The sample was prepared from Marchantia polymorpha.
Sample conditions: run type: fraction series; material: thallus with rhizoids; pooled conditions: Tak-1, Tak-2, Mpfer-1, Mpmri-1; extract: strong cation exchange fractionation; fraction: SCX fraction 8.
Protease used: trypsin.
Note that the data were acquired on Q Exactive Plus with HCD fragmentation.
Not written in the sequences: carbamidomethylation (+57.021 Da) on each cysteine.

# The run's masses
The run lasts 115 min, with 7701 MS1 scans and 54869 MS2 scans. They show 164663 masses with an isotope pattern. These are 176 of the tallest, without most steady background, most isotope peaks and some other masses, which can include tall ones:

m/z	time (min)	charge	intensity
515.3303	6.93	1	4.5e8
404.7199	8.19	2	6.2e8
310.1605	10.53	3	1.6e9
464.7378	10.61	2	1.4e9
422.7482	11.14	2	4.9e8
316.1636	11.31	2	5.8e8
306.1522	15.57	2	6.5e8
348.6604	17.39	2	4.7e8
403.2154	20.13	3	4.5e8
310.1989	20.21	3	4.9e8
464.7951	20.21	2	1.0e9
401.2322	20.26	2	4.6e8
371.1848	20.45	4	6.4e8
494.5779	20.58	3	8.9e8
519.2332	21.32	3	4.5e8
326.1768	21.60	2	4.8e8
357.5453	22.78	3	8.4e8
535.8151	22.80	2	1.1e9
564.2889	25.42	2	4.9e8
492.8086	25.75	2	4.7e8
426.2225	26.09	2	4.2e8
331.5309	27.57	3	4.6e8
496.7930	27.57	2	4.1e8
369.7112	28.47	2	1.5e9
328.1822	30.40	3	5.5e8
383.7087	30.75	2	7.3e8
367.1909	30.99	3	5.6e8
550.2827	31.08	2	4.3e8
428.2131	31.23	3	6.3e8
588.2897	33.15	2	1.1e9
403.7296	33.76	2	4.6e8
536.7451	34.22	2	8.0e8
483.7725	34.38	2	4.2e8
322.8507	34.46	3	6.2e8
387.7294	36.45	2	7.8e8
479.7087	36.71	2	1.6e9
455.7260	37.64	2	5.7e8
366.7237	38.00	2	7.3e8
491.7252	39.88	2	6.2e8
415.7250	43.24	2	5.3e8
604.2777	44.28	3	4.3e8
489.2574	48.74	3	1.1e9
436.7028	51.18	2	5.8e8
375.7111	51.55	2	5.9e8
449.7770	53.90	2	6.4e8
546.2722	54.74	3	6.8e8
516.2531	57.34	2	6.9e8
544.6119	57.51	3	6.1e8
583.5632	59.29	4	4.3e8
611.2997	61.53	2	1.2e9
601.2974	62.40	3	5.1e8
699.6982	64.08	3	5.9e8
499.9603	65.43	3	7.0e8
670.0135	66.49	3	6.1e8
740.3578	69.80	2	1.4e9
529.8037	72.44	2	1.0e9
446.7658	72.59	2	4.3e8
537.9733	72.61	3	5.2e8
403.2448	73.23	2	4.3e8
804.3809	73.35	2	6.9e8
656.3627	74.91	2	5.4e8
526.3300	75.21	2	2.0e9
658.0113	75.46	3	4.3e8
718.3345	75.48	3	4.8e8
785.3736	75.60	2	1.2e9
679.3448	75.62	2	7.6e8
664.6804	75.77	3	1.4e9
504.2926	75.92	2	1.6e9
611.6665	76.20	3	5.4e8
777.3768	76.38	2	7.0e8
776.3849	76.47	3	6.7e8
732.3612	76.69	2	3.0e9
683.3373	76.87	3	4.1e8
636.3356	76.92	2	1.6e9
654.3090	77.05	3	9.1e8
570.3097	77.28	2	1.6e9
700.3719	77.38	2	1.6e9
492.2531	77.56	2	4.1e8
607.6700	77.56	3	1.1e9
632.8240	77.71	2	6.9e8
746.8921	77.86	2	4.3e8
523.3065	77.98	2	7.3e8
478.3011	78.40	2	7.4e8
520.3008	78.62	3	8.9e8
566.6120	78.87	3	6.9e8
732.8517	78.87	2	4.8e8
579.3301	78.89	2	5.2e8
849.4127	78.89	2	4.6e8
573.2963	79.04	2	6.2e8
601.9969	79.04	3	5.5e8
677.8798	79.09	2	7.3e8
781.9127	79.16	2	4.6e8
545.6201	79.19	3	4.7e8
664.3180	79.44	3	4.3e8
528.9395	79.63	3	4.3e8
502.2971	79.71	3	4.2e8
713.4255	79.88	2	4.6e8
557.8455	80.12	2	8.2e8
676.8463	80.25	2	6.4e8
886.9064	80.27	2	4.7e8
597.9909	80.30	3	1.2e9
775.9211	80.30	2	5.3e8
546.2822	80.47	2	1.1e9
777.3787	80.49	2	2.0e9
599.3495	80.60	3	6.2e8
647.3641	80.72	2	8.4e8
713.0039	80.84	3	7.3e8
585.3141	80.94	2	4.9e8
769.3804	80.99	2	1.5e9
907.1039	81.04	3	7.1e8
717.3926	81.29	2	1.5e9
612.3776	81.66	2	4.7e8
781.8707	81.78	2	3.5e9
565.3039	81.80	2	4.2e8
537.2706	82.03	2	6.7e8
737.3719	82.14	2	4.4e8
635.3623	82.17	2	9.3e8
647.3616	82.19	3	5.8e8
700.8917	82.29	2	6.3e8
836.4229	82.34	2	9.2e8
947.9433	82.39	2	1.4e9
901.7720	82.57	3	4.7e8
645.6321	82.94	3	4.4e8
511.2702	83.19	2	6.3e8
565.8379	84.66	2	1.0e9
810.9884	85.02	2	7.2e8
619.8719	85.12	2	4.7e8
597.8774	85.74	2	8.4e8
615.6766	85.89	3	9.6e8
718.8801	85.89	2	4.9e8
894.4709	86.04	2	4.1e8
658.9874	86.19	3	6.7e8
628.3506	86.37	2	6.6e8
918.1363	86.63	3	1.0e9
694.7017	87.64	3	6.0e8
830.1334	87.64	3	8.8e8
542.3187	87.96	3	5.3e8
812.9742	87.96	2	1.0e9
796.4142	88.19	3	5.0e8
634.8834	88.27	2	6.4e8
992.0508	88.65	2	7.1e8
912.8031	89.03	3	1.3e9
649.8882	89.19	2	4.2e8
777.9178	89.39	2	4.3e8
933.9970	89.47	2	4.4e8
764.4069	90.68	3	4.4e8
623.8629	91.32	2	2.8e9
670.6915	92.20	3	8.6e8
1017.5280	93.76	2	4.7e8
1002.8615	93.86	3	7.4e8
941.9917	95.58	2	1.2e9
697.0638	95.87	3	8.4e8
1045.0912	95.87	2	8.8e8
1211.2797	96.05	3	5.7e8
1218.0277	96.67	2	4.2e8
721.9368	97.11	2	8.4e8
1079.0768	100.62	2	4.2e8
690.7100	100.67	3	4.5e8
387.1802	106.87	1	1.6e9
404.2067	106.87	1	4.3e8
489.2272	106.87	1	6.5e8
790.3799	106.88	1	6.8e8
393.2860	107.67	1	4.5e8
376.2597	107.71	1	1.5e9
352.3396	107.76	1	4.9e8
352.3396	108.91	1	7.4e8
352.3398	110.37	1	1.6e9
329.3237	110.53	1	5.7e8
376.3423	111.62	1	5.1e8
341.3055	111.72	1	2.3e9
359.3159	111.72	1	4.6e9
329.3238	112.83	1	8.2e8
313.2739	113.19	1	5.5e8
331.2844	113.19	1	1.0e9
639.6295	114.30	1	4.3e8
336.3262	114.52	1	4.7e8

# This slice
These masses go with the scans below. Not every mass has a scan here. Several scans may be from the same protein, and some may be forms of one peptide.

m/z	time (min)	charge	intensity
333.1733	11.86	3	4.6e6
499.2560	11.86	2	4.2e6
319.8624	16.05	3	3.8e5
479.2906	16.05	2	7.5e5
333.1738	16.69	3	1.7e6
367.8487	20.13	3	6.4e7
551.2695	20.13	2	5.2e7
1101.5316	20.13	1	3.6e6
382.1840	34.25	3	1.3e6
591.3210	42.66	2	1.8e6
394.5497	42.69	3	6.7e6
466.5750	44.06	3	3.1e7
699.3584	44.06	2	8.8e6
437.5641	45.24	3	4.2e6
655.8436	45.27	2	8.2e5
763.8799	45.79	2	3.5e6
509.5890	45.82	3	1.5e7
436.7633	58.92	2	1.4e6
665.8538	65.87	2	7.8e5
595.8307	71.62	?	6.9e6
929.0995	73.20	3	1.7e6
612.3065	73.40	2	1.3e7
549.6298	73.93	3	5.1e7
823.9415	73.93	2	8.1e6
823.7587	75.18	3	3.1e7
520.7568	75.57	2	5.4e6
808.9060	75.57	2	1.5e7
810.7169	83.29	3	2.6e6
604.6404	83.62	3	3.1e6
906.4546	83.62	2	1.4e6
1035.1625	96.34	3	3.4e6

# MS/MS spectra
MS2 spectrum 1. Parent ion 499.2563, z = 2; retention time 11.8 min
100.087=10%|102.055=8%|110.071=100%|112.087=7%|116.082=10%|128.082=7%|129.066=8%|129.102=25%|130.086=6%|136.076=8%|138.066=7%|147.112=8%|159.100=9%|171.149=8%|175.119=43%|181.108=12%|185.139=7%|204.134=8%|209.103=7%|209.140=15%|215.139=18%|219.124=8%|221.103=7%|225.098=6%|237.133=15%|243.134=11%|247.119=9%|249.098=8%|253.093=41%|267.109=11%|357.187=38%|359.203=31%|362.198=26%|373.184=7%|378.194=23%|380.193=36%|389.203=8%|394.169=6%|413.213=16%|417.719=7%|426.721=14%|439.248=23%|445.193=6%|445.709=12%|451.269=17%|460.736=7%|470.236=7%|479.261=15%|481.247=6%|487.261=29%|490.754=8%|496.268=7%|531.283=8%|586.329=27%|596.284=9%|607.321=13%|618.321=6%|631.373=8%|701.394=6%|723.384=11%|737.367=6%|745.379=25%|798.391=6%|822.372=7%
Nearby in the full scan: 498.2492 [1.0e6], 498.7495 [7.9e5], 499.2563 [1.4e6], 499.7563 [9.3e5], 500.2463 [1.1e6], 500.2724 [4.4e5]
Peak annotations: 175.119 y1 +R; 618.321 y5; 378.194 y6++ +H; 243.134 b2 +IE; 380.193 b3 +H; 607.321 b5 +LN; 373.184 y3-H2O; 737.367 y6-H2O; 215.139 a2; 102.055 immonium E; 110.071 immonium H; 112.087 immonium R-NH3
Leading candidate: IEHLNTDR
Assignment confidence: 0.45
From: CCHC-type domain-containing protein (Mp_4g09180, A0AAF6B802), if the peptide is right

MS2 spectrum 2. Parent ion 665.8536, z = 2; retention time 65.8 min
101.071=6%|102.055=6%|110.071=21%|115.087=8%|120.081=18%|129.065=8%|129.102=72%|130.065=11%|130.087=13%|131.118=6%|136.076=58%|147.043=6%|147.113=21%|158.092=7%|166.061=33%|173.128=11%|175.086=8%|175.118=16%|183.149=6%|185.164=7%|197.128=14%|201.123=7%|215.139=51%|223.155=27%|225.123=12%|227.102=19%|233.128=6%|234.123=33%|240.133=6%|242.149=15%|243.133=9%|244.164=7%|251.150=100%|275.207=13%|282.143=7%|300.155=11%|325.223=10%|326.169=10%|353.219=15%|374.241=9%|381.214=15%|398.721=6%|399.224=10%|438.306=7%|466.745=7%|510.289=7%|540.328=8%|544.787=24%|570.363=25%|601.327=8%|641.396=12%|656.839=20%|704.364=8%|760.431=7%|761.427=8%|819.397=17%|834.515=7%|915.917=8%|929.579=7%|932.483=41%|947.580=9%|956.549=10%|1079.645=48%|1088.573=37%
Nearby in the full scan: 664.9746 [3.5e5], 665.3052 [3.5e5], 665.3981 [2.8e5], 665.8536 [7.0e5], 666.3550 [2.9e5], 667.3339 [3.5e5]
Peak annotations: 147.113 y1 +K; 275.207 y2 +K; 704.364 y5 +NWE; 819.397 y6 +D; 932.483 y7 +L; 466.745 y7++; 1088.573 y9 +GV; 544.787 y9++; 601.327 y10++ +I; 243.133 b2 +EI; 300.155 b3 +G; 399.224 b4 +V; 129.102 y1-H2O; 130.087 y1-NH3; 225.123 b2-H2O; 282.143 b3-H2O; 381.214 b4-H2O; 102.055 a1; 215.139 a2; 656.839 precursor-H2O++
Leading candidate: EIGVLDNWEKK
Assignment confidence: 0.99
From: Cytochrome b5 heme-binding domain-containing protein (AXG93_3756s1250, A0A176VFD7)

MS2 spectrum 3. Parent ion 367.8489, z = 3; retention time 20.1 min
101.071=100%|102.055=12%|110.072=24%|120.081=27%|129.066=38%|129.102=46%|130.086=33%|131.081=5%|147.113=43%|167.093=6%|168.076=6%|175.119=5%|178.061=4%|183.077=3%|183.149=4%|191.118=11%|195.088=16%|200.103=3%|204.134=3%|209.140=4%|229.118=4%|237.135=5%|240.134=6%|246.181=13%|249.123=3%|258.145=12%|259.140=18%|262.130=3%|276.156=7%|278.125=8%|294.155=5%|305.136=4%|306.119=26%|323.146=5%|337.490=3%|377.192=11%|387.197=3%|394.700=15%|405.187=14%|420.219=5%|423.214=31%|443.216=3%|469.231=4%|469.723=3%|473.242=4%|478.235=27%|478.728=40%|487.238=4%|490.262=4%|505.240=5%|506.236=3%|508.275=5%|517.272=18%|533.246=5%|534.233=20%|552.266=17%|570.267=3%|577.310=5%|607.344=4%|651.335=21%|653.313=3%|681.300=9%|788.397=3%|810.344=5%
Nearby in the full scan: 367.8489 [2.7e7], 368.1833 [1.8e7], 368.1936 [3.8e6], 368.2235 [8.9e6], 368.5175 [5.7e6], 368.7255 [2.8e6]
Peak annotations: 147.113 y1 +K; 276.156 y2 +E; 552.266 y4 +EF; 651.335 y5 +V; 788.397 y6 +H; 394.700 y6++; 423.214 y7++ +G; 487.238 y8++ +Q; 129.066 b2 +GA; 129.102 y1-H2O; 130.086 y1-NH3; 258.145 y2-H2O; 478.235 y8-H2O++; 478.728 y8-NH3++; 533.246 b6-NH3; 405.187 b8-NH3++; 101.071 a2; 167.093 int GH-CO; 195.088 int GH; 200.103 int AQ; 209.140 int HV-CO; 229.118 int VE; 237.135 int HV; 294.155 int GHV; 323.146 int QGH; 102.055 immonium E; 110.072 immonium H; 120.081 immonium F
Leading candidate: GAQGHVEFEK
Assignment confidence: 0.99
From: Dirigent protein (Mp_4g06150, A0AAF6B6W2)

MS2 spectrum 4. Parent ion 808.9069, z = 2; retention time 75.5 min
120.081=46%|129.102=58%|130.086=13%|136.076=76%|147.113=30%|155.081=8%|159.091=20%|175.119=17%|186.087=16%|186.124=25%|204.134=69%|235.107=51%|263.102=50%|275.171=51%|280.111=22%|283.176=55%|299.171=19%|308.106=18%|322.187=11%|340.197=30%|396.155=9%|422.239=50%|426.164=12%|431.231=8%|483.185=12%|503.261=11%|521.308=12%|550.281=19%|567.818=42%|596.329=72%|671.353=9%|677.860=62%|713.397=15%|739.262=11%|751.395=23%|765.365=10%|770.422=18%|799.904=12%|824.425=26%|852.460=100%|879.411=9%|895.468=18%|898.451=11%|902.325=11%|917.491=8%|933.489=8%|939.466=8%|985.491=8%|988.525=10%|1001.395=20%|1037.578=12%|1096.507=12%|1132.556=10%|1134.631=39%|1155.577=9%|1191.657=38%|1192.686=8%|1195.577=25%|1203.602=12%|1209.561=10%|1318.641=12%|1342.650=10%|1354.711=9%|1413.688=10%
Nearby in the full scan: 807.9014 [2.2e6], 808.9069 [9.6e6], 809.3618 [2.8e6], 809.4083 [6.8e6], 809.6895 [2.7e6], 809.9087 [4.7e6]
Peak annotations: 147.113 y1 +K; 204.134 y2 +G; 275.171 y3 +A; 422.239 y4 +F; 521.308 y5 +V; 852.460 y8 +PYA; 1037.578 y10 +GK; 1134.631 y11 +P; 567.818 y11++; 1191.657 y12 +G; 596.329 y12++; 1354.711 y13 +Y; 677.860 y13++; 751.395 y14++ +F; 263.102 b2 +DF; 426.164 b3 +Y; 483.185 b4 +G; 1096.507 b10; 1195.577 b11 +V; 1342.650 b12 +F; 1413.688 b13 +A; 129.102 y1-H2O; 130.086 y1-NH3; 186.124 y2-H2O; 235.107 a2; 799.904 precursor-H2O++; 155.081 int GP; 283.176 int PGK; 340.197 int GPGK; 431.231 int PYAV; 120.081 immonium F; 136.076 immonium Y
Leading candidate: DFYGPGKPYAVFAGK
Assignment confidence: 0.99
From: Cytochrome b5 heme-binding domain-containing protein (AXG93_3756s1250, A0A176VFD7)

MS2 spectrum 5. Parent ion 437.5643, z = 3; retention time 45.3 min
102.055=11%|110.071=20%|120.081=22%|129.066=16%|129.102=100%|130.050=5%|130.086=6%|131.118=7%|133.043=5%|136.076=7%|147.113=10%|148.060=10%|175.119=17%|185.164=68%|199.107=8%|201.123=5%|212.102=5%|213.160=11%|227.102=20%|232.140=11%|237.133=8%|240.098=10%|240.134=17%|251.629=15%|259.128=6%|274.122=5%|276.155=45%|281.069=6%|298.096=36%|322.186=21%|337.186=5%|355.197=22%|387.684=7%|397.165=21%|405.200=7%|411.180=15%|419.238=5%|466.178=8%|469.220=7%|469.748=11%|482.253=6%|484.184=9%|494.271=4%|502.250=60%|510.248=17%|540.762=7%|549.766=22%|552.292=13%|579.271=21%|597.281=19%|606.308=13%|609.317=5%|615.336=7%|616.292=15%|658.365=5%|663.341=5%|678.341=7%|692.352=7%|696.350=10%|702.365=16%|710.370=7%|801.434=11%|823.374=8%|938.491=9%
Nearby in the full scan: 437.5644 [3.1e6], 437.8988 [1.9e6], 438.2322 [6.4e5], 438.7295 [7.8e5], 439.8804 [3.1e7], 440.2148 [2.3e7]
Peak annotations: 148.060 y1 +E; 276.155 y2 +K; 405.200 y3 +E; 502.250 y4 +P; 251.629 y4++; 615.336 y5 +L; 702.365 y6 +S; 801.434 y7 +V; 938.491 y8 +H; 469.748 y8++; 549.766 y9++ +C; 606.308 y10++ +I; 213.160 b2 +VI; 510.248 b4 +CH; 609.317 b5 +V; 696.350 b6 +S; 130.050 y1-H2O; 259.128 y2-NH3; 540.762 y9-H2O++; 678.341 b6-H2O; 185.164 a2; 482.253 a4; 199.107 int PE-CO; 201.123 int SL; 227.102 int PE; 237.133 int HV; 274.122 int IC; 298.096 int CH; 337.186 int PEK-H2O; 355.197 int PEK; 397.165 int CHV; 411.180 int ICH; 102.055 immonium E; 110.071 immonium H; 133.043 immonium C(cam)
Leading candidate: VICHVSLPEKE
Assignment confidence: 0.99
From: Dirigent protein (Mp_4g06150, A0AAF6B6W2)

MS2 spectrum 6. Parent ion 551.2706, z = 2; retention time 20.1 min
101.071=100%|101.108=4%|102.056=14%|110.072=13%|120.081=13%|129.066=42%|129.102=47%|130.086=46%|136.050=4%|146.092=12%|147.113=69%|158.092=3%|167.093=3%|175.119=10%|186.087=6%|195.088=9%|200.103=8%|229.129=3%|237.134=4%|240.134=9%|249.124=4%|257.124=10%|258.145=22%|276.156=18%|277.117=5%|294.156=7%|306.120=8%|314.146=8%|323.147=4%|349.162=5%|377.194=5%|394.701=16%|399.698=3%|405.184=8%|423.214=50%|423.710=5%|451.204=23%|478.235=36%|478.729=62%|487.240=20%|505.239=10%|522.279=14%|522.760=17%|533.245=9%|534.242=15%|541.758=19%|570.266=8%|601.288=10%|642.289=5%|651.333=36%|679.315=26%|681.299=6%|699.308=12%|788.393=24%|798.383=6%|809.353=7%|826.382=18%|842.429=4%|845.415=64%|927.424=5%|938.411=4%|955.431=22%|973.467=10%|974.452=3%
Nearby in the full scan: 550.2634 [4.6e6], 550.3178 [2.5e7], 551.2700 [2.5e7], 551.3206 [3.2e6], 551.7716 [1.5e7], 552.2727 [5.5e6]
The same neutral mass as scan 3, in a different charge state and at about the same time. Shared peaks include that scan's b2, y1, y2, y5, y6, y6++, y7++ and y8++.
Peak annotations: 147.113 y1 +K; 276.156 y2 +E; 651.333 y5 +VEF; 788.393 y6 +H; 394.701 y6++; 845.415 y7 +G; 423.214 y7++; 973.467 y8 +Q; 487.240 y8++; 522.760 y9++ +A; 129.066 b2 +GA; 257.124 b3 +Q; 314.146 b4 +G; 451.204 b5 +H; 679.315 b7 +VE; 826.382 b8 +F; 955.431 b9 +E; 129.102 y1-H2O; 130.086 y1-NH3; 258.145 y2-H2O; 478.235 y8-H2O++; 478.729 y8-NH3++; 533.245 b6-NH3; 809.353 b8-NH3; 405.184 b8-NH3++; 101.071 a2; 229.129 a3; 158.092 int QG-CO; 167.093 int GH-CO; 186.087 int QG; 195.088 int GH; 200.103 int AQ; 237.134 int HV; 249.124 int EF-CO; 277.117 int EF; 294.156 int GHV; 323.147 int QGH; 101.108 immonium K; 102.056 immonium E; 110.072 immonium H; 120.081 immonium F
Leading candidate: GAQGHVEFEK
Assignment confidence: 0.99
From: Dirigent protein (Mp_4g06150, A0AAF6B6W2)

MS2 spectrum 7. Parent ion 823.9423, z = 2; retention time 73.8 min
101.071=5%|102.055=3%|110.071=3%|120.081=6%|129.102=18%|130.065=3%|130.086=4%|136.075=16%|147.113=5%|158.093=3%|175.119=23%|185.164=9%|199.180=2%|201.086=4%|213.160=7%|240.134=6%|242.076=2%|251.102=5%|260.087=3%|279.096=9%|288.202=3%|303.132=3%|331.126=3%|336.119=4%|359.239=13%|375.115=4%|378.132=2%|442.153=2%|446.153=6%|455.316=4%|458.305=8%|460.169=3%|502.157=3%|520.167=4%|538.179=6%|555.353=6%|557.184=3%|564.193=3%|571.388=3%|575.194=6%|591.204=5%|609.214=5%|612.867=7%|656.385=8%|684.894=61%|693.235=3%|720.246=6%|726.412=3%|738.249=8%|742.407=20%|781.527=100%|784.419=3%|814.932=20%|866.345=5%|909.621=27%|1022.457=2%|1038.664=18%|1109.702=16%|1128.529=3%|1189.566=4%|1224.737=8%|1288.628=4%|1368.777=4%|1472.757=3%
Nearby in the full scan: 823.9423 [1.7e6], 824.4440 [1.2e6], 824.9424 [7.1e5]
Peak annotations: 175.119 y1 +R; 288.202 y2 +I; 359.239 y3 +A; 458.305 y4 +V; 571.388 y5 +L; 781.527 y7 +PL; 909.621 y8 +K; 455.316 y8++; 1038.664 y9 +E; 1109.702 y10 +A; 555.353 y10++; 1224.737 y11 +D; 612.867 y11++; 656.385 y12++ +S; 1368.777 y13 +G; 684.894 y13++; 742.407 y14++ +D; 279.096 b2 +YD; 336.119 b3 +G; 538.179 b5 +SD; 609.214 b6 +A; 738.249 b7 +E; 866.345 b8 +K; 1189.566 b11 +PLL; 1288.628 b12 +V; 1472.757 b14 +AI; 158.093 y1-NH3; 520.167 b5-H2O; 591.204 b6-H2O; 720.246 b7-H2O; 251.102 a2; 814.932 precursor-H2O++; 185.164 int LV-CO; 201.086 int AE; 213.160 int LV; 242.076 int DGS-H2O; 260.087 int DGS; 331.126 int GSDA; 375.115 int DGSD; 102.055 immonium E; 136.075 immonium Y
Leading candidate: YDGSDAEKPLLVAIR
Assignment confidence: 0.99
From: Cytochrome b5 heme-binding domain-containing protein (AXG93_3756s1250, A0A176VFD7)

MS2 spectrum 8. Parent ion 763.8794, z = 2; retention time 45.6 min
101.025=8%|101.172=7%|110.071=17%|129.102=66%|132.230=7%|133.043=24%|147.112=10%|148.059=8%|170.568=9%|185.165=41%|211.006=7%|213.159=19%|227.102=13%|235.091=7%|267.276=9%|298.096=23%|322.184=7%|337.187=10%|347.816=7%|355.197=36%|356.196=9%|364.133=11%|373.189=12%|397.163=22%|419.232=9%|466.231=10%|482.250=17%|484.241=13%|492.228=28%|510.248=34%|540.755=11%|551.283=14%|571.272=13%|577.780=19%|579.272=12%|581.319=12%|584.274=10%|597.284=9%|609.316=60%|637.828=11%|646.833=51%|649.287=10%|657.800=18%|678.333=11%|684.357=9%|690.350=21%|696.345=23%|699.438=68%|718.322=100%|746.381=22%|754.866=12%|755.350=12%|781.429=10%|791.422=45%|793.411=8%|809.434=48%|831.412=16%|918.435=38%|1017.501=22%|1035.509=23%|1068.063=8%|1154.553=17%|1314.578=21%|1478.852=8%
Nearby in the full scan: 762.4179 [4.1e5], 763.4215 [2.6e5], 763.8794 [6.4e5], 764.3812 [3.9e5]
Against scan 5, the neutral mass is about 216.07 Da heavier. The peaks in common include that scan's b2, b4, b5, b6 and y1. Moved by the same mass: that scan's y2 to 492.228 (y4 here), y4 to 718.322 (y6 here), y5 to 831.412 (y7 here), y6 to 918.435 (y8 here), y7 to 1017.501 (y9 here).
Peak annotations: 148.059 y1 +E; 235.091 y2 +S; 364.133 y3 +E; 492.228 y4 +K; 718.322 y6 +PE; 831.412 y7 +L; 918.435 y8 +S; 1017.501 y9 +V; 1154.553 y10 +H; 577.780 y10++; 1314.578 y11 +C; 657.800 y11++; 213.159 b2 +VI; 373.189 b3 +C; 510.248 b4 +H; 609.316 b5 +V; 696.345 b6 +S; 809.434 b7 +L; 646.833 b11++; 690.350 b12++ +S; 649.287 y11-NH3++; 678.333 b6-H2O; 791.422 b7-H2O; 637.828 b11-H2O++; 185.165 a2; 482.250 a4; 581.319 a5; 781.429 a7; 754.866 precursor-H2O++; 227.102 int PE; 298.096 int CH; 337.187 int PEK-H2O; 355.197 int PEK; 397.163 int CHV; 484.241 int PEKE; 571.272 int PEKES; 110.071 immonium H; 133.043 immonium C(cam)
Leading candidate: VICHVSLPEKESE
Assignment confidence: 0.99
From: Dirigent protein (Mp_4g06150, A0AAF6B6W2)

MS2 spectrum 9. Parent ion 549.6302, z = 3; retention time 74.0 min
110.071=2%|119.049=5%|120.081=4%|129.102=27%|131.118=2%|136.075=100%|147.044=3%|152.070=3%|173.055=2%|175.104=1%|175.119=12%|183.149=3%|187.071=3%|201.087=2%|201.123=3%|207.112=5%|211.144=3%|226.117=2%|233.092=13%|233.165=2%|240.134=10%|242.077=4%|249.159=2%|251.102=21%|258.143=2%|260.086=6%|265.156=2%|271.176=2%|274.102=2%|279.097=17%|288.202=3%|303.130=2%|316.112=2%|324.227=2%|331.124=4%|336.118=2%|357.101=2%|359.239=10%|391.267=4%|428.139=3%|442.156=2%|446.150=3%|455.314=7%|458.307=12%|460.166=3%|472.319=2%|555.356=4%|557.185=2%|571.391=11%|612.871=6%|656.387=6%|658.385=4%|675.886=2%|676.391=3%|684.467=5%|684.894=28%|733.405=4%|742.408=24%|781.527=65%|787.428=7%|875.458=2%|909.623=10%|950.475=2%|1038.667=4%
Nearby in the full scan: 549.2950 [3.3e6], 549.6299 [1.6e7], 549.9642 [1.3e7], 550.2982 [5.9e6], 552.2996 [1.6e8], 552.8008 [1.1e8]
Same neutral mass as scan 7, at another charge and at about the same time. Shared peaks include that scan's y8, y8++, y9, y10++, y11++, y12++, y13++ and y14++.
Peak annotations: 175.119 y1 +R; 288.202 y2 +I; 359.239 y3 +A; 458.307 y4 +V; 571.391 y5 +L; 781.527 y7 +PL; 391.267 y7++; 909.623 y8 +K; 455.314 y8++; 1038.667 y9 +E; 555.356 y10++ +A; 612.871 y11++ +D; 656.387 y12++ +S; 684.894 y13++ +G; 742.408 y14++ +D; 279.097 b2 +YD; 336.118 b3 +G; 271.176 y2-NH3; 675.886 y13-H2O++; 733.405 y14-H2O++; 251.102 a2; 173.055 int DG; 183.149 int PL-CO; 187.071 int DA; 201.087 int AE; 211.144 int PL; 240.134 int EK-H2O; 242.077 int DGS-H2O; 258.143 int EK; 260.086 int DGS; 274.102 int SDA; 316.112 int DAE; 324.227 int PLL; 331.124 int GSDA; 136.075 immonium Y; 676.391 y13-H2O++ 13C
Leading candidate: YDGSDAEKPLLVAIR
Assignment confidence: 0.99
From: Cytochrome b5 heme-binding domain-containing protein (AXG93_3756s1250, A0A176VFD7)

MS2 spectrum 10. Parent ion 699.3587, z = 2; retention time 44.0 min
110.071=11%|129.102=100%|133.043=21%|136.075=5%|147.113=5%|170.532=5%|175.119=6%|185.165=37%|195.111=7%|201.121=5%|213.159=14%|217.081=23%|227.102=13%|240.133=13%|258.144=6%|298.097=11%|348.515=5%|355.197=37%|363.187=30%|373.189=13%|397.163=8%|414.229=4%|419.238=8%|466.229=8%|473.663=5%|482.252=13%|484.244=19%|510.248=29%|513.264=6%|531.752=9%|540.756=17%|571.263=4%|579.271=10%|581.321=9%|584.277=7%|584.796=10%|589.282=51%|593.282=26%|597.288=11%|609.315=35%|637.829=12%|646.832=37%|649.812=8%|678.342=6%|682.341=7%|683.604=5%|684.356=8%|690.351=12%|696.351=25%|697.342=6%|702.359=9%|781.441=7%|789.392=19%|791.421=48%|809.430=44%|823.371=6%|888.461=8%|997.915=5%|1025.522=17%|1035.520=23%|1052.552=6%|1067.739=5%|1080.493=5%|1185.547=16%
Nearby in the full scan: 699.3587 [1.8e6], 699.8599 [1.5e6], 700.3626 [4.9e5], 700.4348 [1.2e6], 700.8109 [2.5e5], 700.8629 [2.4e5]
Compared with scan 5, the neutral mass is about 87.03 Da heavier. The peaks in common include scan 5's b2, b4, b5 and b6. Shifted by that mass: scan 5's y2 to 363.187 (y3 here), y4 to 589.282 (y5 here), y5 to 702.359 (y6 here), y6 to 789.392 (y7 here), y7 to 888.461 (y8 here).
Peak annotations: 363.187 y3 +KES; 589.282 y5 +PE; 702.359 y6 +L; 789.392 y7 +S; 888.461 y8 +V; 1025.522 y9 +H; 513.264 y9++; 1185.547 y10 +C; 593.282 y10++; 649.812 y11++ +I; 213.159 b2 +VI; 373.189 b3 +C; 510.248 b4 +H; 609.315 b5 +V; 696.351 b6 +S; 809.430 b7 +L; 1035.520 b9 +PE; 646.832 b11++ +KE; 217.081 y2-H2O; 571.263 y5-H2O; 684.356 y6-H2O; 584.277 y10-H2O++; 678.342 b6-H2O; 791.421 b7-H2O; 637.829 b11-H2O++; 185.165 a2; 482.252 a4; 581.321 a5; 690.351 precursor-H2O++; 201.121 int SL; 227.102 int PE; 240.133 int EK-H2O; 258.144 int EK; 298.097 int CH; 355.197 int PEK; 397.163 int CHV; 110.071 immonium H; 133.043 immonium C(cam)
Leading candidate: VICHVSLPEKES
Assignment confidence: 0.99
From: Dirigent protein (Mp_4g06150, A0AAF6B6W2)

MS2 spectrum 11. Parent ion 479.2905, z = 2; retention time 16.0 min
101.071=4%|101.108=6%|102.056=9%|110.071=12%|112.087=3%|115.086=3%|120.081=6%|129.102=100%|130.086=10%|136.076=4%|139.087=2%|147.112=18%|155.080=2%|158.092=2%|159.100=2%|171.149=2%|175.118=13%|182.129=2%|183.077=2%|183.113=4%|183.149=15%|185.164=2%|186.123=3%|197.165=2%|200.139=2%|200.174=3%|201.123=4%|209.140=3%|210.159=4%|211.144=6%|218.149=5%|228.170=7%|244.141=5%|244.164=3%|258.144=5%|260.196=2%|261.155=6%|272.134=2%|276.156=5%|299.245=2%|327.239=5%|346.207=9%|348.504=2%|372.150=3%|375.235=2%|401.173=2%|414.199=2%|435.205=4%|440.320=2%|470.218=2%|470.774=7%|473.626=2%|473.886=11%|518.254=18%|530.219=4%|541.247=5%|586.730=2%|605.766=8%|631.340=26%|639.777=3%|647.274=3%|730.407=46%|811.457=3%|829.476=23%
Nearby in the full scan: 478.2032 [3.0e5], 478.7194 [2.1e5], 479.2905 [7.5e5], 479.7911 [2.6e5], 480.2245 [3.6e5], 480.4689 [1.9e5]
Peak annotations: 147.112 y1 +K; 218.149 y2 +A; 346.207 y4 +GA; 518.254 y6 +GD; 631.340 y7 +I; 730.407 y8 +V; 829.476 y9 +V; 228.170 b2 +KV; 327.239 b3 +V; 440.320 b4 +I; 129.102 y1-H2O; 130.086 y1-NH3; 200.139 y2-H2O; 201.123 y2-NH3; 210.159 b2-H2O; 211.144 b2-NH3; 101.108 a1; 200.174 a2; 299.245 a3; 470.774 precursor-NH3++
Leading candidate: KVVIGDGAAK
Assignment confidence: 0.99
From: JmjC domain-containing protein (Mp_3g05610, A0AAF6AXR5)

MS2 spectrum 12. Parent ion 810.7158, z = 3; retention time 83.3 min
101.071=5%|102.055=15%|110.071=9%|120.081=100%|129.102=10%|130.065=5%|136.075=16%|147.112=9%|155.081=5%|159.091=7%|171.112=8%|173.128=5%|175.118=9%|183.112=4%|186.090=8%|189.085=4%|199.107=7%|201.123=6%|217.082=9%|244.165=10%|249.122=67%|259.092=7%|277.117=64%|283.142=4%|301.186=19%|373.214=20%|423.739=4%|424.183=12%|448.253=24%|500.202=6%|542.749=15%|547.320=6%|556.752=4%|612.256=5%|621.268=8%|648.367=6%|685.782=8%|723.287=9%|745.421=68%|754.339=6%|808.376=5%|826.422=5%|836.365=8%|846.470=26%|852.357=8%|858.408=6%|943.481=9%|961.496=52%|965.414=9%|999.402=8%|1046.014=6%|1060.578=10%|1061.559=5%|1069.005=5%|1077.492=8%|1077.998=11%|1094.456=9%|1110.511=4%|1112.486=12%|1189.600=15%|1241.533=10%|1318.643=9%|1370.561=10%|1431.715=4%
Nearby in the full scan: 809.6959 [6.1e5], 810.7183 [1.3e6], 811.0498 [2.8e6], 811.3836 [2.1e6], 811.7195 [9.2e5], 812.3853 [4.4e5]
Peak annotations: 147.112 y1 +K; 244.165 y2 +P; 301.186 y3 +G; 448.253 y4 +F; 547.320 y5 +V; 648.367 y6 +T; 745.421 y7 +P; 373.214 y7++; 846.470 y8 +T; 423.739 y8++; 961.496 y9 +D; 1060.578 y10 +V; 1189.600 y11 +E; 1318.643 y12 +E; 1431.715 y13 +I; 858.408 y15++ +HM[Oxidation]; 277.117 b2 +FE; 424.183 b3 +F; 852.357 b6 +YQH; 999.402 b7 +M[Oxidation]; 500.202 b7++; 1112.486 b8 +I; 556.752 b8++; 1241.533 b9 +E; 621.268 b9++; 1370.561 b10 +E; 685.782 b10++; 129.102 y1-H2O; 943.481 y9-H2O; 826.422 y15-CH4SO++; 1069.005 y18-NH3++; 1094.456 b8-H2O; 612.256 b9-H2O++; 249.122 a2; 155.081 int GP; 171.112 int TP-CO; 173.128 int TV-CO; 183.112 int TV-H2O; 189.085 int DT-CO; 199.107 int TP; 201.123 int TV; 217.082 int DT; 259.092 int EE; 101.071 immonium Q; 102.055 immonium E; 110.071 immonium H; 120.081 immonium F; 136.075 immonium Y
Leading candidate: FEFYQHM[Oxidation]IEEVDTPTVFGPK
Assignment confidence: 0.99
From: Dirigent protein (Mp_4g06150, A0AAF6B6W2)

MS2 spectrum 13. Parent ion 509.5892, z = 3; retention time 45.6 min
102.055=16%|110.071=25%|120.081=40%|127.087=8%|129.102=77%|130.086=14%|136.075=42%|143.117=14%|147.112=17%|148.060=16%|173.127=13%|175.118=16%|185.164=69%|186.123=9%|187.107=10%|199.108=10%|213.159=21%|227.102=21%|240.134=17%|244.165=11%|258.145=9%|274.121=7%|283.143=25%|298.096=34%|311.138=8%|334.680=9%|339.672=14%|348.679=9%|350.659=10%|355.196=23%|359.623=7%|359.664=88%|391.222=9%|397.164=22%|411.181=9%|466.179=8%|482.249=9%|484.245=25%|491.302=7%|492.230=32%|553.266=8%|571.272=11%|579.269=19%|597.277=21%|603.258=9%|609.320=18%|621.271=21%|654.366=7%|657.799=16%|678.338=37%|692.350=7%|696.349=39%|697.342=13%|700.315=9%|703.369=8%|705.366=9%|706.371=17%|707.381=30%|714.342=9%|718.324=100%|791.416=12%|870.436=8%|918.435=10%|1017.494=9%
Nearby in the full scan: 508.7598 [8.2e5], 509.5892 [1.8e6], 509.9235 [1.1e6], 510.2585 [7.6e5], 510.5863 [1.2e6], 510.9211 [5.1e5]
The same neutral mass as scan 8, at another charge and at about the same time. The peaks in common include scan 8's b5, b6, y1, y4, y6, y8, y9 and y11++.
Peak annotations: 148.060 y1 +E; 492.230 y4 +KES; 621.271 y5 +E; 311.138 y5++; 718.324 y6 +P; 359.664 y6++; 918.435 y8 +SL; 1017.494 y9 +V; 657.799 y11++ +CH; 714.342 y12++ +I; 213.159 b2 +VI; 609.320 b5 +CHV; 696.349 b6 +S; 348.679 b6++; 603.258 y5-H2O; 700.315 y6-H2O; 350.659 y6-H2O++; 678.338 b6-H2O; 339.672 b6-H2O++; 791.416 b7-H2O; 185.164 a2; 187.107 int VS; 199.108 int PE-CO; 227.102 int PE; 240.134 int EK-H2O; 258.145 int EK; 274.121 int IC; 298.096 int CH; 355.196 int PEK; 397.164 int CHV; 411.181 int ICH; 571.272 int PEKES; 102.055 immonium E; 110.071 immonium H
Leading candidate: VICHVSLPEKESE
Assignment confidence: 0.99
From: Dirigent protein (Mp_4g06150, A0AAF6B6W2)

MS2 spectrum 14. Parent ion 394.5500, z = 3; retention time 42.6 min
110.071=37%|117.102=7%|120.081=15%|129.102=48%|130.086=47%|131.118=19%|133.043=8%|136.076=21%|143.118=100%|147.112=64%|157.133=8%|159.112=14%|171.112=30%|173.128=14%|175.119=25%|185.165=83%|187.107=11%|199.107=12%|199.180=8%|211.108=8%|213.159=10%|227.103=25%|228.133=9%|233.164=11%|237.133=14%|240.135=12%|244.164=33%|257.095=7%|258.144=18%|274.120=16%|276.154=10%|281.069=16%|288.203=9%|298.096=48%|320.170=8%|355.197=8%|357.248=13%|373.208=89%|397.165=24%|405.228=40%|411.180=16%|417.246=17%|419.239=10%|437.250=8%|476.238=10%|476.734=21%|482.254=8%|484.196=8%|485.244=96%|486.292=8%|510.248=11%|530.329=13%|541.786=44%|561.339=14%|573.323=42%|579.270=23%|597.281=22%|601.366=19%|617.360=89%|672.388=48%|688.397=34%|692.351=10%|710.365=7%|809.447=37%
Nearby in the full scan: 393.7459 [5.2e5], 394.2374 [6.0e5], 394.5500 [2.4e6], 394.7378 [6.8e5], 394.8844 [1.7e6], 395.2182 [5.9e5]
Compared with scan 5, this peptide measures about 129.04 Da lighter. The peaks in common include scan 5's b2 and b4. Shifted by that mass, divided by the ion's charge: that scan's y2 to 147.112 (y1 here), y3 to 276.154 (y2 here), y4 to 373.208 (y3 here), y4++ to 187.107 (y3++ here), y5 to 486.292 (y4 here).
Peak annotations: 147.112 y1 +K; 276.154 y2 +E; 373.208 y3 +P; 187.107 y3++; 486.292 y4 +L; 573.323 y5 +S; 672.388 y6 +V; 485.244 y8++ +CH; 541.786 y9++ +I; 213.159 b2 +VI; 510.248 b4 +CH; 129.102 y1-H2O; 130.086 y1-NH3; 258.144 y2-H2O; 355.197 y3-H2O; 476.238 y8-H2O++; 476.734 y8-NH3++; 185.165 a2; 482.254 a4; 199.107 int PE-CO; 227.103 int PE; 237.133 int HV; 274.120 int IC; 298.096 int CH; 397.165 int CHV; 411.180 int ICH; 437.250 int HVSL; 484.196 int CHVS; 110.071 immonium H; 133.043 immonium C(cam)
Leading candidate: VICHVSLPEK
Assignment confidence: 0.99
From: Dirigent protein (Mp_4g06150, A0AAF6B6W2)

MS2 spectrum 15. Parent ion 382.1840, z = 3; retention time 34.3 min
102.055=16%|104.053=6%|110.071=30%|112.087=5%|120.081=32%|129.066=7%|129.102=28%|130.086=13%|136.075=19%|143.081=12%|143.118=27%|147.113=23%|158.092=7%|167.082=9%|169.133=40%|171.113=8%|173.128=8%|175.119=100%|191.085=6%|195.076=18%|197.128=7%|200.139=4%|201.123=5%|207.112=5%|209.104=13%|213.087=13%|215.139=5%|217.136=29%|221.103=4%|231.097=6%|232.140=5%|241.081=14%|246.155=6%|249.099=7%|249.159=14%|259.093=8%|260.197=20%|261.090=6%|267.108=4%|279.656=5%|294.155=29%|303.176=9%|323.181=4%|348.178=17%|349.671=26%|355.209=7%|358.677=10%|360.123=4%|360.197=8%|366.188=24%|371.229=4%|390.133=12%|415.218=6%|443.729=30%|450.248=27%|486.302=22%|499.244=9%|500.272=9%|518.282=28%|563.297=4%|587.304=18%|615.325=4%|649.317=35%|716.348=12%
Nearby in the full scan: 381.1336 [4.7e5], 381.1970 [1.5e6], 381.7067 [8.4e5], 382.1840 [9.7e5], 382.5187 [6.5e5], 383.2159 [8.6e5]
Peak annotations: 175.119 y1 +R; 303.176 y2 +Q; 450.248 y3 +F; 587.304 y4 +H; 294.155 y4++; 716.348 y5 +E; 358.677 y5++; 415.218 y6++ +L; 443.729 y7++ +G; 259.093 b2 +EE; 158.092 y1-NH3; 349.671 y5-H2O++; 499.244 y8-H2O++; 241.081 b2-H2O; 102.055 a1; 231.097 a2; 143.118 int GL-CO; 171.113 int GL; 249.099 int EH-H2O; 267.108 int EH; 110.071 immonium H; 112.087 immonium R-NH3; 120.081 immonium F
Leading candidate: EEGLEHFQR
Assignment confidence: 0.99
From: JmjC domain-containing protein (Mp_3g05610, A0AAF6AXR5)

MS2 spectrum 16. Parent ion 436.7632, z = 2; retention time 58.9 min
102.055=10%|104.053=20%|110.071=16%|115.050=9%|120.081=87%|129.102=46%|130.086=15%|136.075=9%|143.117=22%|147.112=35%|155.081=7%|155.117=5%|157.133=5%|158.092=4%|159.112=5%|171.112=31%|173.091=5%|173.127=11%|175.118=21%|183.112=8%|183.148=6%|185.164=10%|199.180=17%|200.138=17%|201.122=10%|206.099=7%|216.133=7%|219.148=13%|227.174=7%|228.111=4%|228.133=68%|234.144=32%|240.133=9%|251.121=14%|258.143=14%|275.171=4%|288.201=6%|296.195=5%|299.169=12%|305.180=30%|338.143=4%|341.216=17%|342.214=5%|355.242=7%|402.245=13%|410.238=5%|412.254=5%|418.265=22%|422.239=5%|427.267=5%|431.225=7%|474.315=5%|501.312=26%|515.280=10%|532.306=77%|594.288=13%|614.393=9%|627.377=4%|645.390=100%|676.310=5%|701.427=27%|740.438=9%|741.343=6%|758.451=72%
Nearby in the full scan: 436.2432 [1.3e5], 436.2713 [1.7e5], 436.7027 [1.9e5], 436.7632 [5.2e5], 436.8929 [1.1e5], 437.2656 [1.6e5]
Peak annotations: 147.112 y1 +K; 234.144 y2 +S; 305.180 y3 +A; 418.265 y4 +L; 532.306 y5 +N; 645.390 y6 +L; 115.050 b2 +GG; 228.133 b3 +L; 341.216 b4 +L; 129.102 y1-H2O; 130.086 y1-NH3; 216.133 y2-H2O; 201.122 y4-NH3++; 515.280 y5-NH3; 258.143 y5-NH3++; 627.377 y6-H2O; 200.138 a3; 143.117 int GL-CO; 171.112 int GL; 199.180 int LL-CO; 227.174 int LL; 299.169 int NLA; 412.254 int LNLA
Leading candidate: GGLLNLASK
Assignment confidence: 0.99
From: JmjC domain-containing protein (Mp_3g05610, A0AAF6AXR5)

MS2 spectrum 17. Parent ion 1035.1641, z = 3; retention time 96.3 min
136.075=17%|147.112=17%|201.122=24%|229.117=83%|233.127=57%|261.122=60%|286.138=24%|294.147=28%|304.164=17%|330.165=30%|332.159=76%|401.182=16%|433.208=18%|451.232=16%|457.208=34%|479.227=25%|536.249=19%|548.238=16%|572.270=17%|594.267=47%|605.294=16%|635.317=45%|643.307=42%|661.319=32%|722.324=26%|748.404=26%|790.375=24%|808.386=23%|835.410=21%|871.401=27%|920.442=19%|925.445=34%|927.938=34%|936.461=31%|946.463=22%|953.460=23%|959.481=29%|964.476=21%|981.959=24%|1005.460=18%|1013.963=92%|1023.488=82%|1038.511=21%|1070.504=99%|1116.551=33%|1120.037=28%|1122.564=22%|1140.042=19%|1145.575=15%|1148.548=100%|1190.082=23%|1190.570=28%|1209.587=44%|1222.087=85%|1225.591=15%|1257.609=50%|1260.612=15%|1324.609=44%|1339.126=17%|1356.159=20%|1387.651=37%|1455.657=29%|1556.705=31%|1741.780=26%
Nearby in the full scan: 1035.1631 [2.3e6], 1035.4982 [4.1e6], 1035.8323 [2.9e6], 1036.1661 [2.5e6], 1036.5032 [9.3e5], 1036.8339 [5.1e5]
Peak annotations: 147.112 y1 +K; 294.147 y2 +M[Oxidation]; 457.208 y3 +Y; 594.267 y4 +H; 722.324 y5 +Q; 835.410 y6 +L; 936.461 y7 +T; 1023.488 y8 +S; 1122.564 y9 +V; 1209.587 y10 +S; 605.294 y10++; 1324.609 y11 +D; 1455.657 y12 +M; 1556.705 y13 +T; 1741.780 y15 +GQ; 871.401 y15++; 927.938 y16++ +L; 1013.963 y18++ +GD; 1070.504 y19++ +I; 1120.037 y20++ +V; 1148.548 y21++ +G; 1222.087 y22++ +F; 1257.609 y23++ +A; 1339.126 y24++ +Y; 1387.651 y25++ +P; 925.445 y25+++; 229.117 b2 +LD; 330.165 b3 +T; 661.319 b6 +PYA; 808.386 b7 +F; 964.476 b9 +GV; 1260.612 y11-CH4SO; 981.959 y18-CH4SO++; 1005.460 y18-NH3++; 1038.511 y19-CH4SO++; 1116.551 y21-CH4SO++; 1140.042 y21-NH3++; 1190.082 y22-CH4SO++; 572.270 b5-H2O; 643.307 b6-H2O; 790.375 b7-H2O; 946.463 b9-H2O; 201.122 a2; 233.127 int PY-CO; 261.122 int PY; 286.138 int IGD; 304.164 int FGV; 332.159 int PYA; 433.208 int TPYA; 479.227 int PYAF; 536.249 int PYAFG; 635.317 int PYAFGV; 136.075 immonium Y
Leading candidate: LDTPYAFGVIGDLGQTMDSVSTLQHYM[Oxidation]K
Assignment confidence: 0.99
From: Purple acid phosphatase (AXG93_1658s1080, A0A176WL59)

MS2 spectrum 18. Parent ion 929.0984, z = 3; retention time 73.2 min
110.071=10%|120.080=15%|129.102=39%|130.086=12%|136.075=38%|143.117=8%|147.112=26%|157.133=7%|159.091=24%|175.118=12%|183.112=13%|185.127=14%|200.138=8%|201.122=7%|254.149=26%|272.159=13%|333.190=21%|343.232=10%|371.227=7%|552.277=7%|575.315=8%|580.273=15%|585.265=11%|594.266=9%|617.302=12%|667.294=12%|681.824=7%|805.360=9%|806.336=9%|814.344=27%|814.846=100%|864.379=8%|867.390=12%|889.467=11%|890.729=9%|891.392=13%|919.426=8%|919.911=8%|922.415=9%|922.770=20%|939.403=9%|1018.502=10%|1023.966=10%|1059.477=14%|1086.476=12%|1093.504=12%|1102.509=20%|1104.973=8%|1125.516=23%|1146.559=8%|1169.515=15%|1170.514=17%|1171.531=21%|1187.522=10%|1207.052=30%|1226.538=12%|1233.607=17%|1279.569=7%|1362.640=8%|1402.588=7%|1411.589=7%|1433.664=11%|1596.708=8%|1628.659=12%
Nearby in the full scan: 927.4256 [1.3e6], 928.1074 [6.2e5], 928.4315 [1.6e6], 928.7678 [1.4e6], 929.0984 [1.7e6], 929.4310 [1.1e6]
Peak annotations: 147.112 y1 +K; 333.190 y2 +W; 575.315 y4 +EL; 889.467 y7 +AKD; 1018.502 y8 +E; 1146.559 y9 +Q; 1233.607 y10 +S; 617.302 y10++; 1362.640 y11 +E; 681.824 y11++; 1433.664 y12 +A; 1102.509 y19++; 890.729 y23+++; 185.127 b2 +IA; 580.273 b5 +EEH; 667.294 b6 +S; 939.403 b9 +ASN; 1086.476 b10 +F; 1187.522 b11 +T; 594.266 b11++; 1104.973 b20++; 1169.515 b21++ +E; 129.102 y1-H2O; 130.086 y1-NH3; 1093.504 y19-H2O++; 1226.538 y21-H2O++; 1170.514 b11-NH3; 585.265 b11-H2O++; 157.133 a2; 552.277 a5; 922.415 precursor-H2O+++; 922.770 precursor-NH3+++; 200.138 int AK; 110.071 immonium H; 120.080 immonium F; 136.075 immonium Y; 159.091 immonium W
Leading candidate: IAEEHSASNFTYAESQEAKDELWK at M+2
Assignment confidence: 0.99
From: D-lactate dehydrogenase (cytochrome) (AXG93_4295s1800, A0A176WBB8)

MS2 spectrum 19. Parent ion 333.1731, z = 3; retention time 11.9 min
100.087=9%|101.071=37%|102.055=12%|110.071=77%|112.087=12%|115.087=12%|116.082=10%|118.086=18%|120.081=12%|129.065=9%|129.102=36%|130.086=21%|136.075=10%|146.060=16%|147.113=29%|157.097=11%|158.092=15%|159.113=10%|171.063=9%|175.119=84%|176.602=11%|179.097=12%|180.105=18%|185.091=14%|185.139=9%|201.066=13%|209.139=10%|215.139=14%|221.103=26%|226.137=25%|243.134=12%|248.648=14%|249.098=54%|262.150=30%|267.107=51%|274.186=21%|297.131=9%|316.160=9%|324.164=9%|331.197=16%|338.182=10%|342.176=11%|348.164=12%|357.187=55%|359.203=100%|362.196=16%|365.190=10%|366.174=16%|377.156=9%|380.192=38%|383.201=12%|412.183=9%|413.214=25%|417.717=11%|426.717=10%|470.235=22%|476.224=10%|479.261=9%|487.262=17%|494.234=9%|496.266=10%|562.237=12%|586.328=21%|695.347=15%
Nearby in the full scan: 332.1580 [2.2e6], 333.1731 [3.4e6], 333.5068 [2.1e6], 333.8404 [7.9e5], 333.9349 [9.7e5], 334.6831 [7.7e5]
Peak annotations: no ion series assigned
Leading candidate: no confident match

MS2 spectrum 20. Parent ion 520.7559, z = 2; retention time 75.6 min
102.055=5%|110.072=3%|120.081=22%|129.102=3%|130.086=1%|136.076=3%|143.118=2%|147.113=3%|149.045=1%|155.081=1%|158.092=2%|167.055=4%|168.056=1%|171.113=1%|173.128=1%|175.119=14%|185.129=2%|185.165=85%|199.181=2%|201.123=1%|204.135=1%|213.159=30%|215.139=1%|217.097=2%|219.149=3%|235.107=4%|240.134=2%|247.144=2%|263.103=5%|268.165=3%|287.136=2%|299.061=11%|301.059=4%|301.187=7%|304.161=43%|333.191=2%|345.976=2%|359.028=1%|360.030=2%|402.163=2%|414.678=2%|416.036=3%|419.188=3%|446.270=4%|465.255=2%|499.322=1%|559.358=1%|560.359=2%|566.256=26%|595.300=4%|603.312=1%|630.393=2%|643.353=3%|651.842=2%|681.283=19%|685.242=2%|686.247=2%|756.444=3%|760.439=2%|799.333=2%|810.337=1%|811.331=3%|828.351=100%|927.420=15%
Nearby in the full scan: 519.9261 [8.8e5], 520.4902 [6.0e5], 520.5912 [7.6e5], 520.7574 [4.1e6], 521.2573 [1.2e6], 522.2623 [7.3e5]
Peak annotations: 175.119 y1 +R; 304.161 y2 +E; 419.188 y3 +D; 566.256 y4 +F; 681.283 y5 +D; 828.351 y6 +F; 414.678 y6++; 927.420 y7 +V; 213.159 b2 +IV; 158.092 y1-NH3; 287.136 y2-NH3; 402.163 y3-NH3; 810.337 y6-H2O; 811.331 y6-NH3; 185.165 a2; 219.149 int VF-CO; 235.107 int FD-CO; 247.144 int VF; 263.103 int FD; 102.055 immonium E; 120.081 immonium F
Leading candidate: IVFDFDER
Assignment confidence: 0.99
From: D-lactate dehydrogenase (cytochrome) (AXG93_4295s1800, A0A176WBB8)

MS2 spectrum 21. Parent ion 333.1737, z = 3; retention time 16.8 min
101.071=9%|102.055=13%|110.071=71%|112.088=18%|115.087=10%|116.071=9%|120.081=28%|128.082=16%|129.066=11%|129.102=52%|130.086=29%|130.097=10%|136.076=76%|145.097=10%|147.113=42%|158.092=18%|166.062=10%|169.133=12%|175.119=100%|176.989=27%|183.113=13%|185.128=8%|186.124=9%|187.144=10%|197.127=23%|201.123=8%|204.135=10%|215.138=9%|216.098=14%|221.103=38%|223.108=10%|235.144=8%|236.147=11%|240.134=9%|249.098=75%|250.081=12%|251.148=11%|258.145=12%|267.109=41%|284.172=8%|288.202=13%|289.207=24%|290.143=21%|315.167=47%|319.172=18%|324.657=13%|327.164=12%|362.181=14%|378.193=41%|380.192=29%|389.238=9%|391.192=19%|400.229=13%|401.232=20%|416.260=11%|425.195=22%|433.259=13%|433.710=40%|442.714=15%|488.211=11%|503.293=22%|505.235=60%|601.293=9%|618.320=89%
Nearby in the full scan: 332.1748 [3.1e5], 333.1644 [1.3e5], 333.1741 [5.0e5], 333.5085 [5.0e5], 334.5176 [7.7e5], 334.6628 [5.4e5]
Peak annotations: 175.119 y1 +R; 290.143 y2 +D; 391.192 y3 +T; 505.235 y4 +N; 618.320 y5 +L; 378.193 y6++ +H; 442.714 y7++ +E; 380.192 b3 +IEH; 158.092 y1-NH3; 488.211 y4-NH3; 601.293 y5-NH3; 433.710 y7-H2O++; 362.181 b3-H2O; 215.138 a2; 102.055 immonium E; 110.071 immonium H; 112.088 immonium R-NH3
Leading candidate: IEHLNTDR
Assignment confidence: 0.99
From: CCHC-type domain-containing protein (Mp_4g09180, A0AAF6B802)

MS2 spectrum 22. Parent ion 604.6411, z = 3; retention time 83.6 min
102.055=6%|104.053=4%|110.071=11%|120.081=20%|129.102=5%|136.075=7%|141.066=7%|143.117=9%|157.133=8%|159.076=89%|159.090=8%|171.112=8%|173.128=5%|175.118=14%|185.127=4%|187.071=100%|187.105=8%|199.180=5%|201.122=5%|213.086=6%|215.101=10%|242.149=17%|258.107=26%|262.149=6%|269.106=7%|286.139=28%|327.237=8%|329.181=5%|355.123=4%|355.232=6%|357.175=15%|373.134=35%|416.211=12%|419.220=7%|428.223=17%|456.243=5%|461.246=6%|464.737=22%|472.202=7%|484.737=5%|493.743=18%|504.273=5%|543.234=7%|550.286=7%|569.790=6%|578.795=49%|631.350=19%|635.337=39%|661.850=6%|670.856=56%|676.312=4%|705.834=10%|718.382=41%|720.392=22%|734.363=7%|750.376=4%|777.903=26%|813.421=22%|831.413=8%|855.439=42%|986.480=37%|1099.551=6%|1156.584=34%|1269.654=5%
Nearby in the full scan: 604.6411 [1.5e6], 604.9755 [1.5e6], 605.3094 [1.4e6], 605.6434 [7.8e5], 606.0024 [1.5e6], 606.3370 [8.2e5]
Peak annotations: 175.118 y1 +R; 262.149 y2 +S; 461.246 y4 +QA; 631.350 y6 +GI; 718.382 y7 +S; 855.439 y8 +H; 428.223 y8++; 986.480 y9 +M; 493.743 y9++; 550.286 y10++ +I; 1156.584 y11 +G; 578.795 y11++; 635.337 y12++ +I; 670.856 y13++ +A; 720.392 y14++ +V; 777.903 y15++ +D; 813.421 y16++ +A; 187.071 b2 +DA; 258.107 b3 +A; 373.134 b4 +D; 472.202 b5 +V; 543.234 b6 +A; 419.220 y8-H2O++; 484.737 y9-H2O++; 569.790 y11-H2O++; 661.850 y13-H2O++; 355.123 b4-H2O; 159.076 a2; 143.117 int VA-CO; 157.133 int AI-CO; 171.112 int VA; 185.127 int AI; 187.105 int DV-CO; 215.101 int DV; 242.149 int IQ; 269.106 int MH; 286.139 int ADV; 355.232 int AIGI; 357.175 int AADV; 104.053 immonium M; 110.071 immonium H
Leading candidate: DAADVAIGIMHSGIQASR
Assignment confidence: 0.99
From: D-lactate dehydrogenase (cytochrome) (AXG93_4295s1800, A0A176WBB8)

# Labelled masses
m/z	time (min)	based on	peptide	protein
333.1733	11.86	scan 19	unlabelled	-
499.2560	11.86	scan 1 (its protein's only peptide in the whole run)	IEHLNTDR (only a guess)	CCHC-type domain-containing protein (A0AAF6B802), if the peptide is right (rests on one peptide)
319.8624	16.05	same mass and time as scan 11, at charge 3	KVVIGDGAAK	JmjC domain-containing protein (A0AAF6AXR5)
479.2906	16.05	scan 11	KVVIGDGAAK	JmjC domain-containing protein (A0AAF6AXR5)
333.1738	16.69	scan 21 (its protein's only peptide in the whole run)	IEHLNTDR	CCHC-type domain-containing protein (A0AAF6B802) (rests on one peptide)
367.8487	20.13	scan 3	GAQGHVEFEK	Dirigent protein (A0AAF6B6W2)
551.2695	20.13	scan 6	GAQGHVEFEK	Dirigent protein (A0AAF6B6W2)
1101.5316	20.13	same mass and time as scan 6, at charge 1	GAQGHVEFEK	Dirigent protein (A0AAF6B6W2)
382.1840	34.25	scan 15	EEGLEHFQR	JmjC domain-containing protein (A0AAF6AXR5)
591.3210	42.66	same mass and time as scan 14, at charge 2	VICHVSLPEK	Dirigent protein (A0AAF6B6W2)
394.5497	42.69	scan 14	VICHVSLPEK	Dirigent protein (A0AAF6B6W2)
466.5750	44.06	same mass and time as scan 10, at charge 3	VICHVSLPEKES	Dirigent protein (A0AAF6B6W2)
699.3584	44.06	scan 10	VICHVSLPEKES	Dirigent protein (A0AAF6B6W2)
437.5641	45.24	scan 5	VICHVSLPEKE	Dirigent protein (A0AAF6B6W2)
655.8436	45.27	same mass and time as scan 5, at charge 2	VICHVSLPEKE	Dirigent protein (A0AAF6B6W2)
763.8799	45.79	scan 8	VICHVSLPEKESE	Dirigent protein (A0AAF6B6W2)
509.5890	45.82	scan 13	VICHVSLPEKESE	Dirigent protein (A0AAF6B6W2)
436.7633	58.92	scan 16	GGLLNLASK	JmjC domain-containing protein (A0AAF6AXR5)
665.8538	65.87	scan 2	EIGVLDNWEKK	Cytochrome b5 heme-binding domain-containing protein (A0A176VFD7)
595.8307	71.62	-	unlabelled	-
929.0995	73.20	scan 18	IAEEHSASNFTYAESQEAKDELWK at M+2	D-lactate dehydrogenase (cytochrome) (A0A176WBB8)
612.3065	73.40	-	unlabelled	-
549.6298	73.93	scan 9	YDGSDAEKPLLVAIR	Cytochrome b5 heme-binding domain-containing protein (A0A176VFD7)
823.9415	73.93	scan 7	YDGSDAEKPLLVAIR	Cytochrome b5 heme-binding domain-containing protein (A0A176VFD7)
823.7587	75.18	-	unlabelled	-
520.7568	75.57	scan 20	IVFDFDER	D-lactate dehydrogenase (cytochrome) (A0A176WBB8)
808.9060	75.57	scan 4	DFYGPGKPYAVFAGK	Cytochrome b5 heme-binding domain-containing protein (A0A176VFD7)
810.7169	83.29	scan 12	FEFYQHM[Oxidation]IEEVDTPTVFGPK	Dirigent protein (A0AAF6B6W2)
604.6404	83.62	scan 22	DAADVAIGIMHSGIQASR	D-lactate dehydrogenase (cytochrome) (A0A176WBB8)
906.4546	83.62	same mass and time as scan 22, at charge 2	DAADVAIGIMHSGIQASR	D-lactate dehydrogenase (cytochrome) (A0A176WBB8)
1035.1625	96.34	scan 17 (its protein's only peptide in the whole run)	LDTPYAFGVIGDLGQTMDSVSTLQHYM[Oxidation]K	Purple acid phosphatase (A0A176WL59) (rests on one peptide)

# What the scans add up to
- Scans 2, 4, 7 and 9: 3 peptides of Cytochrome b5 heme-binding domain-containing protein (AXG93_3756s1250, A0A176VFD7). These scans cover residues 552-566, 577-591 and 618-628 of its 640 residues.
- Scans 3, 5, 6, 8, 10, 12, 13 and 14: 6 peptides of Dirigent protein (Mp_4g06150, A0AAF6B6W2). These scans cover residues 28-47, 141-150 and 163-175 of its 181 residues.
- Scans 11, 15 and 16: 3 peptides of JmjC domain-containing protein (Mp_3g05610, A0AAF6AXR5). These scans cover residues 93-102, 620-628 and 746-754 of its 1128 residues.
- Scans 18, 20 and 22: 3 peptides of D-lactate dehydrogenase (cytochrome) (AXG93_4295s1800, A0A176WBB8). These scans cover residues 155-162, 368-385 and 432-455 of its 600 residues.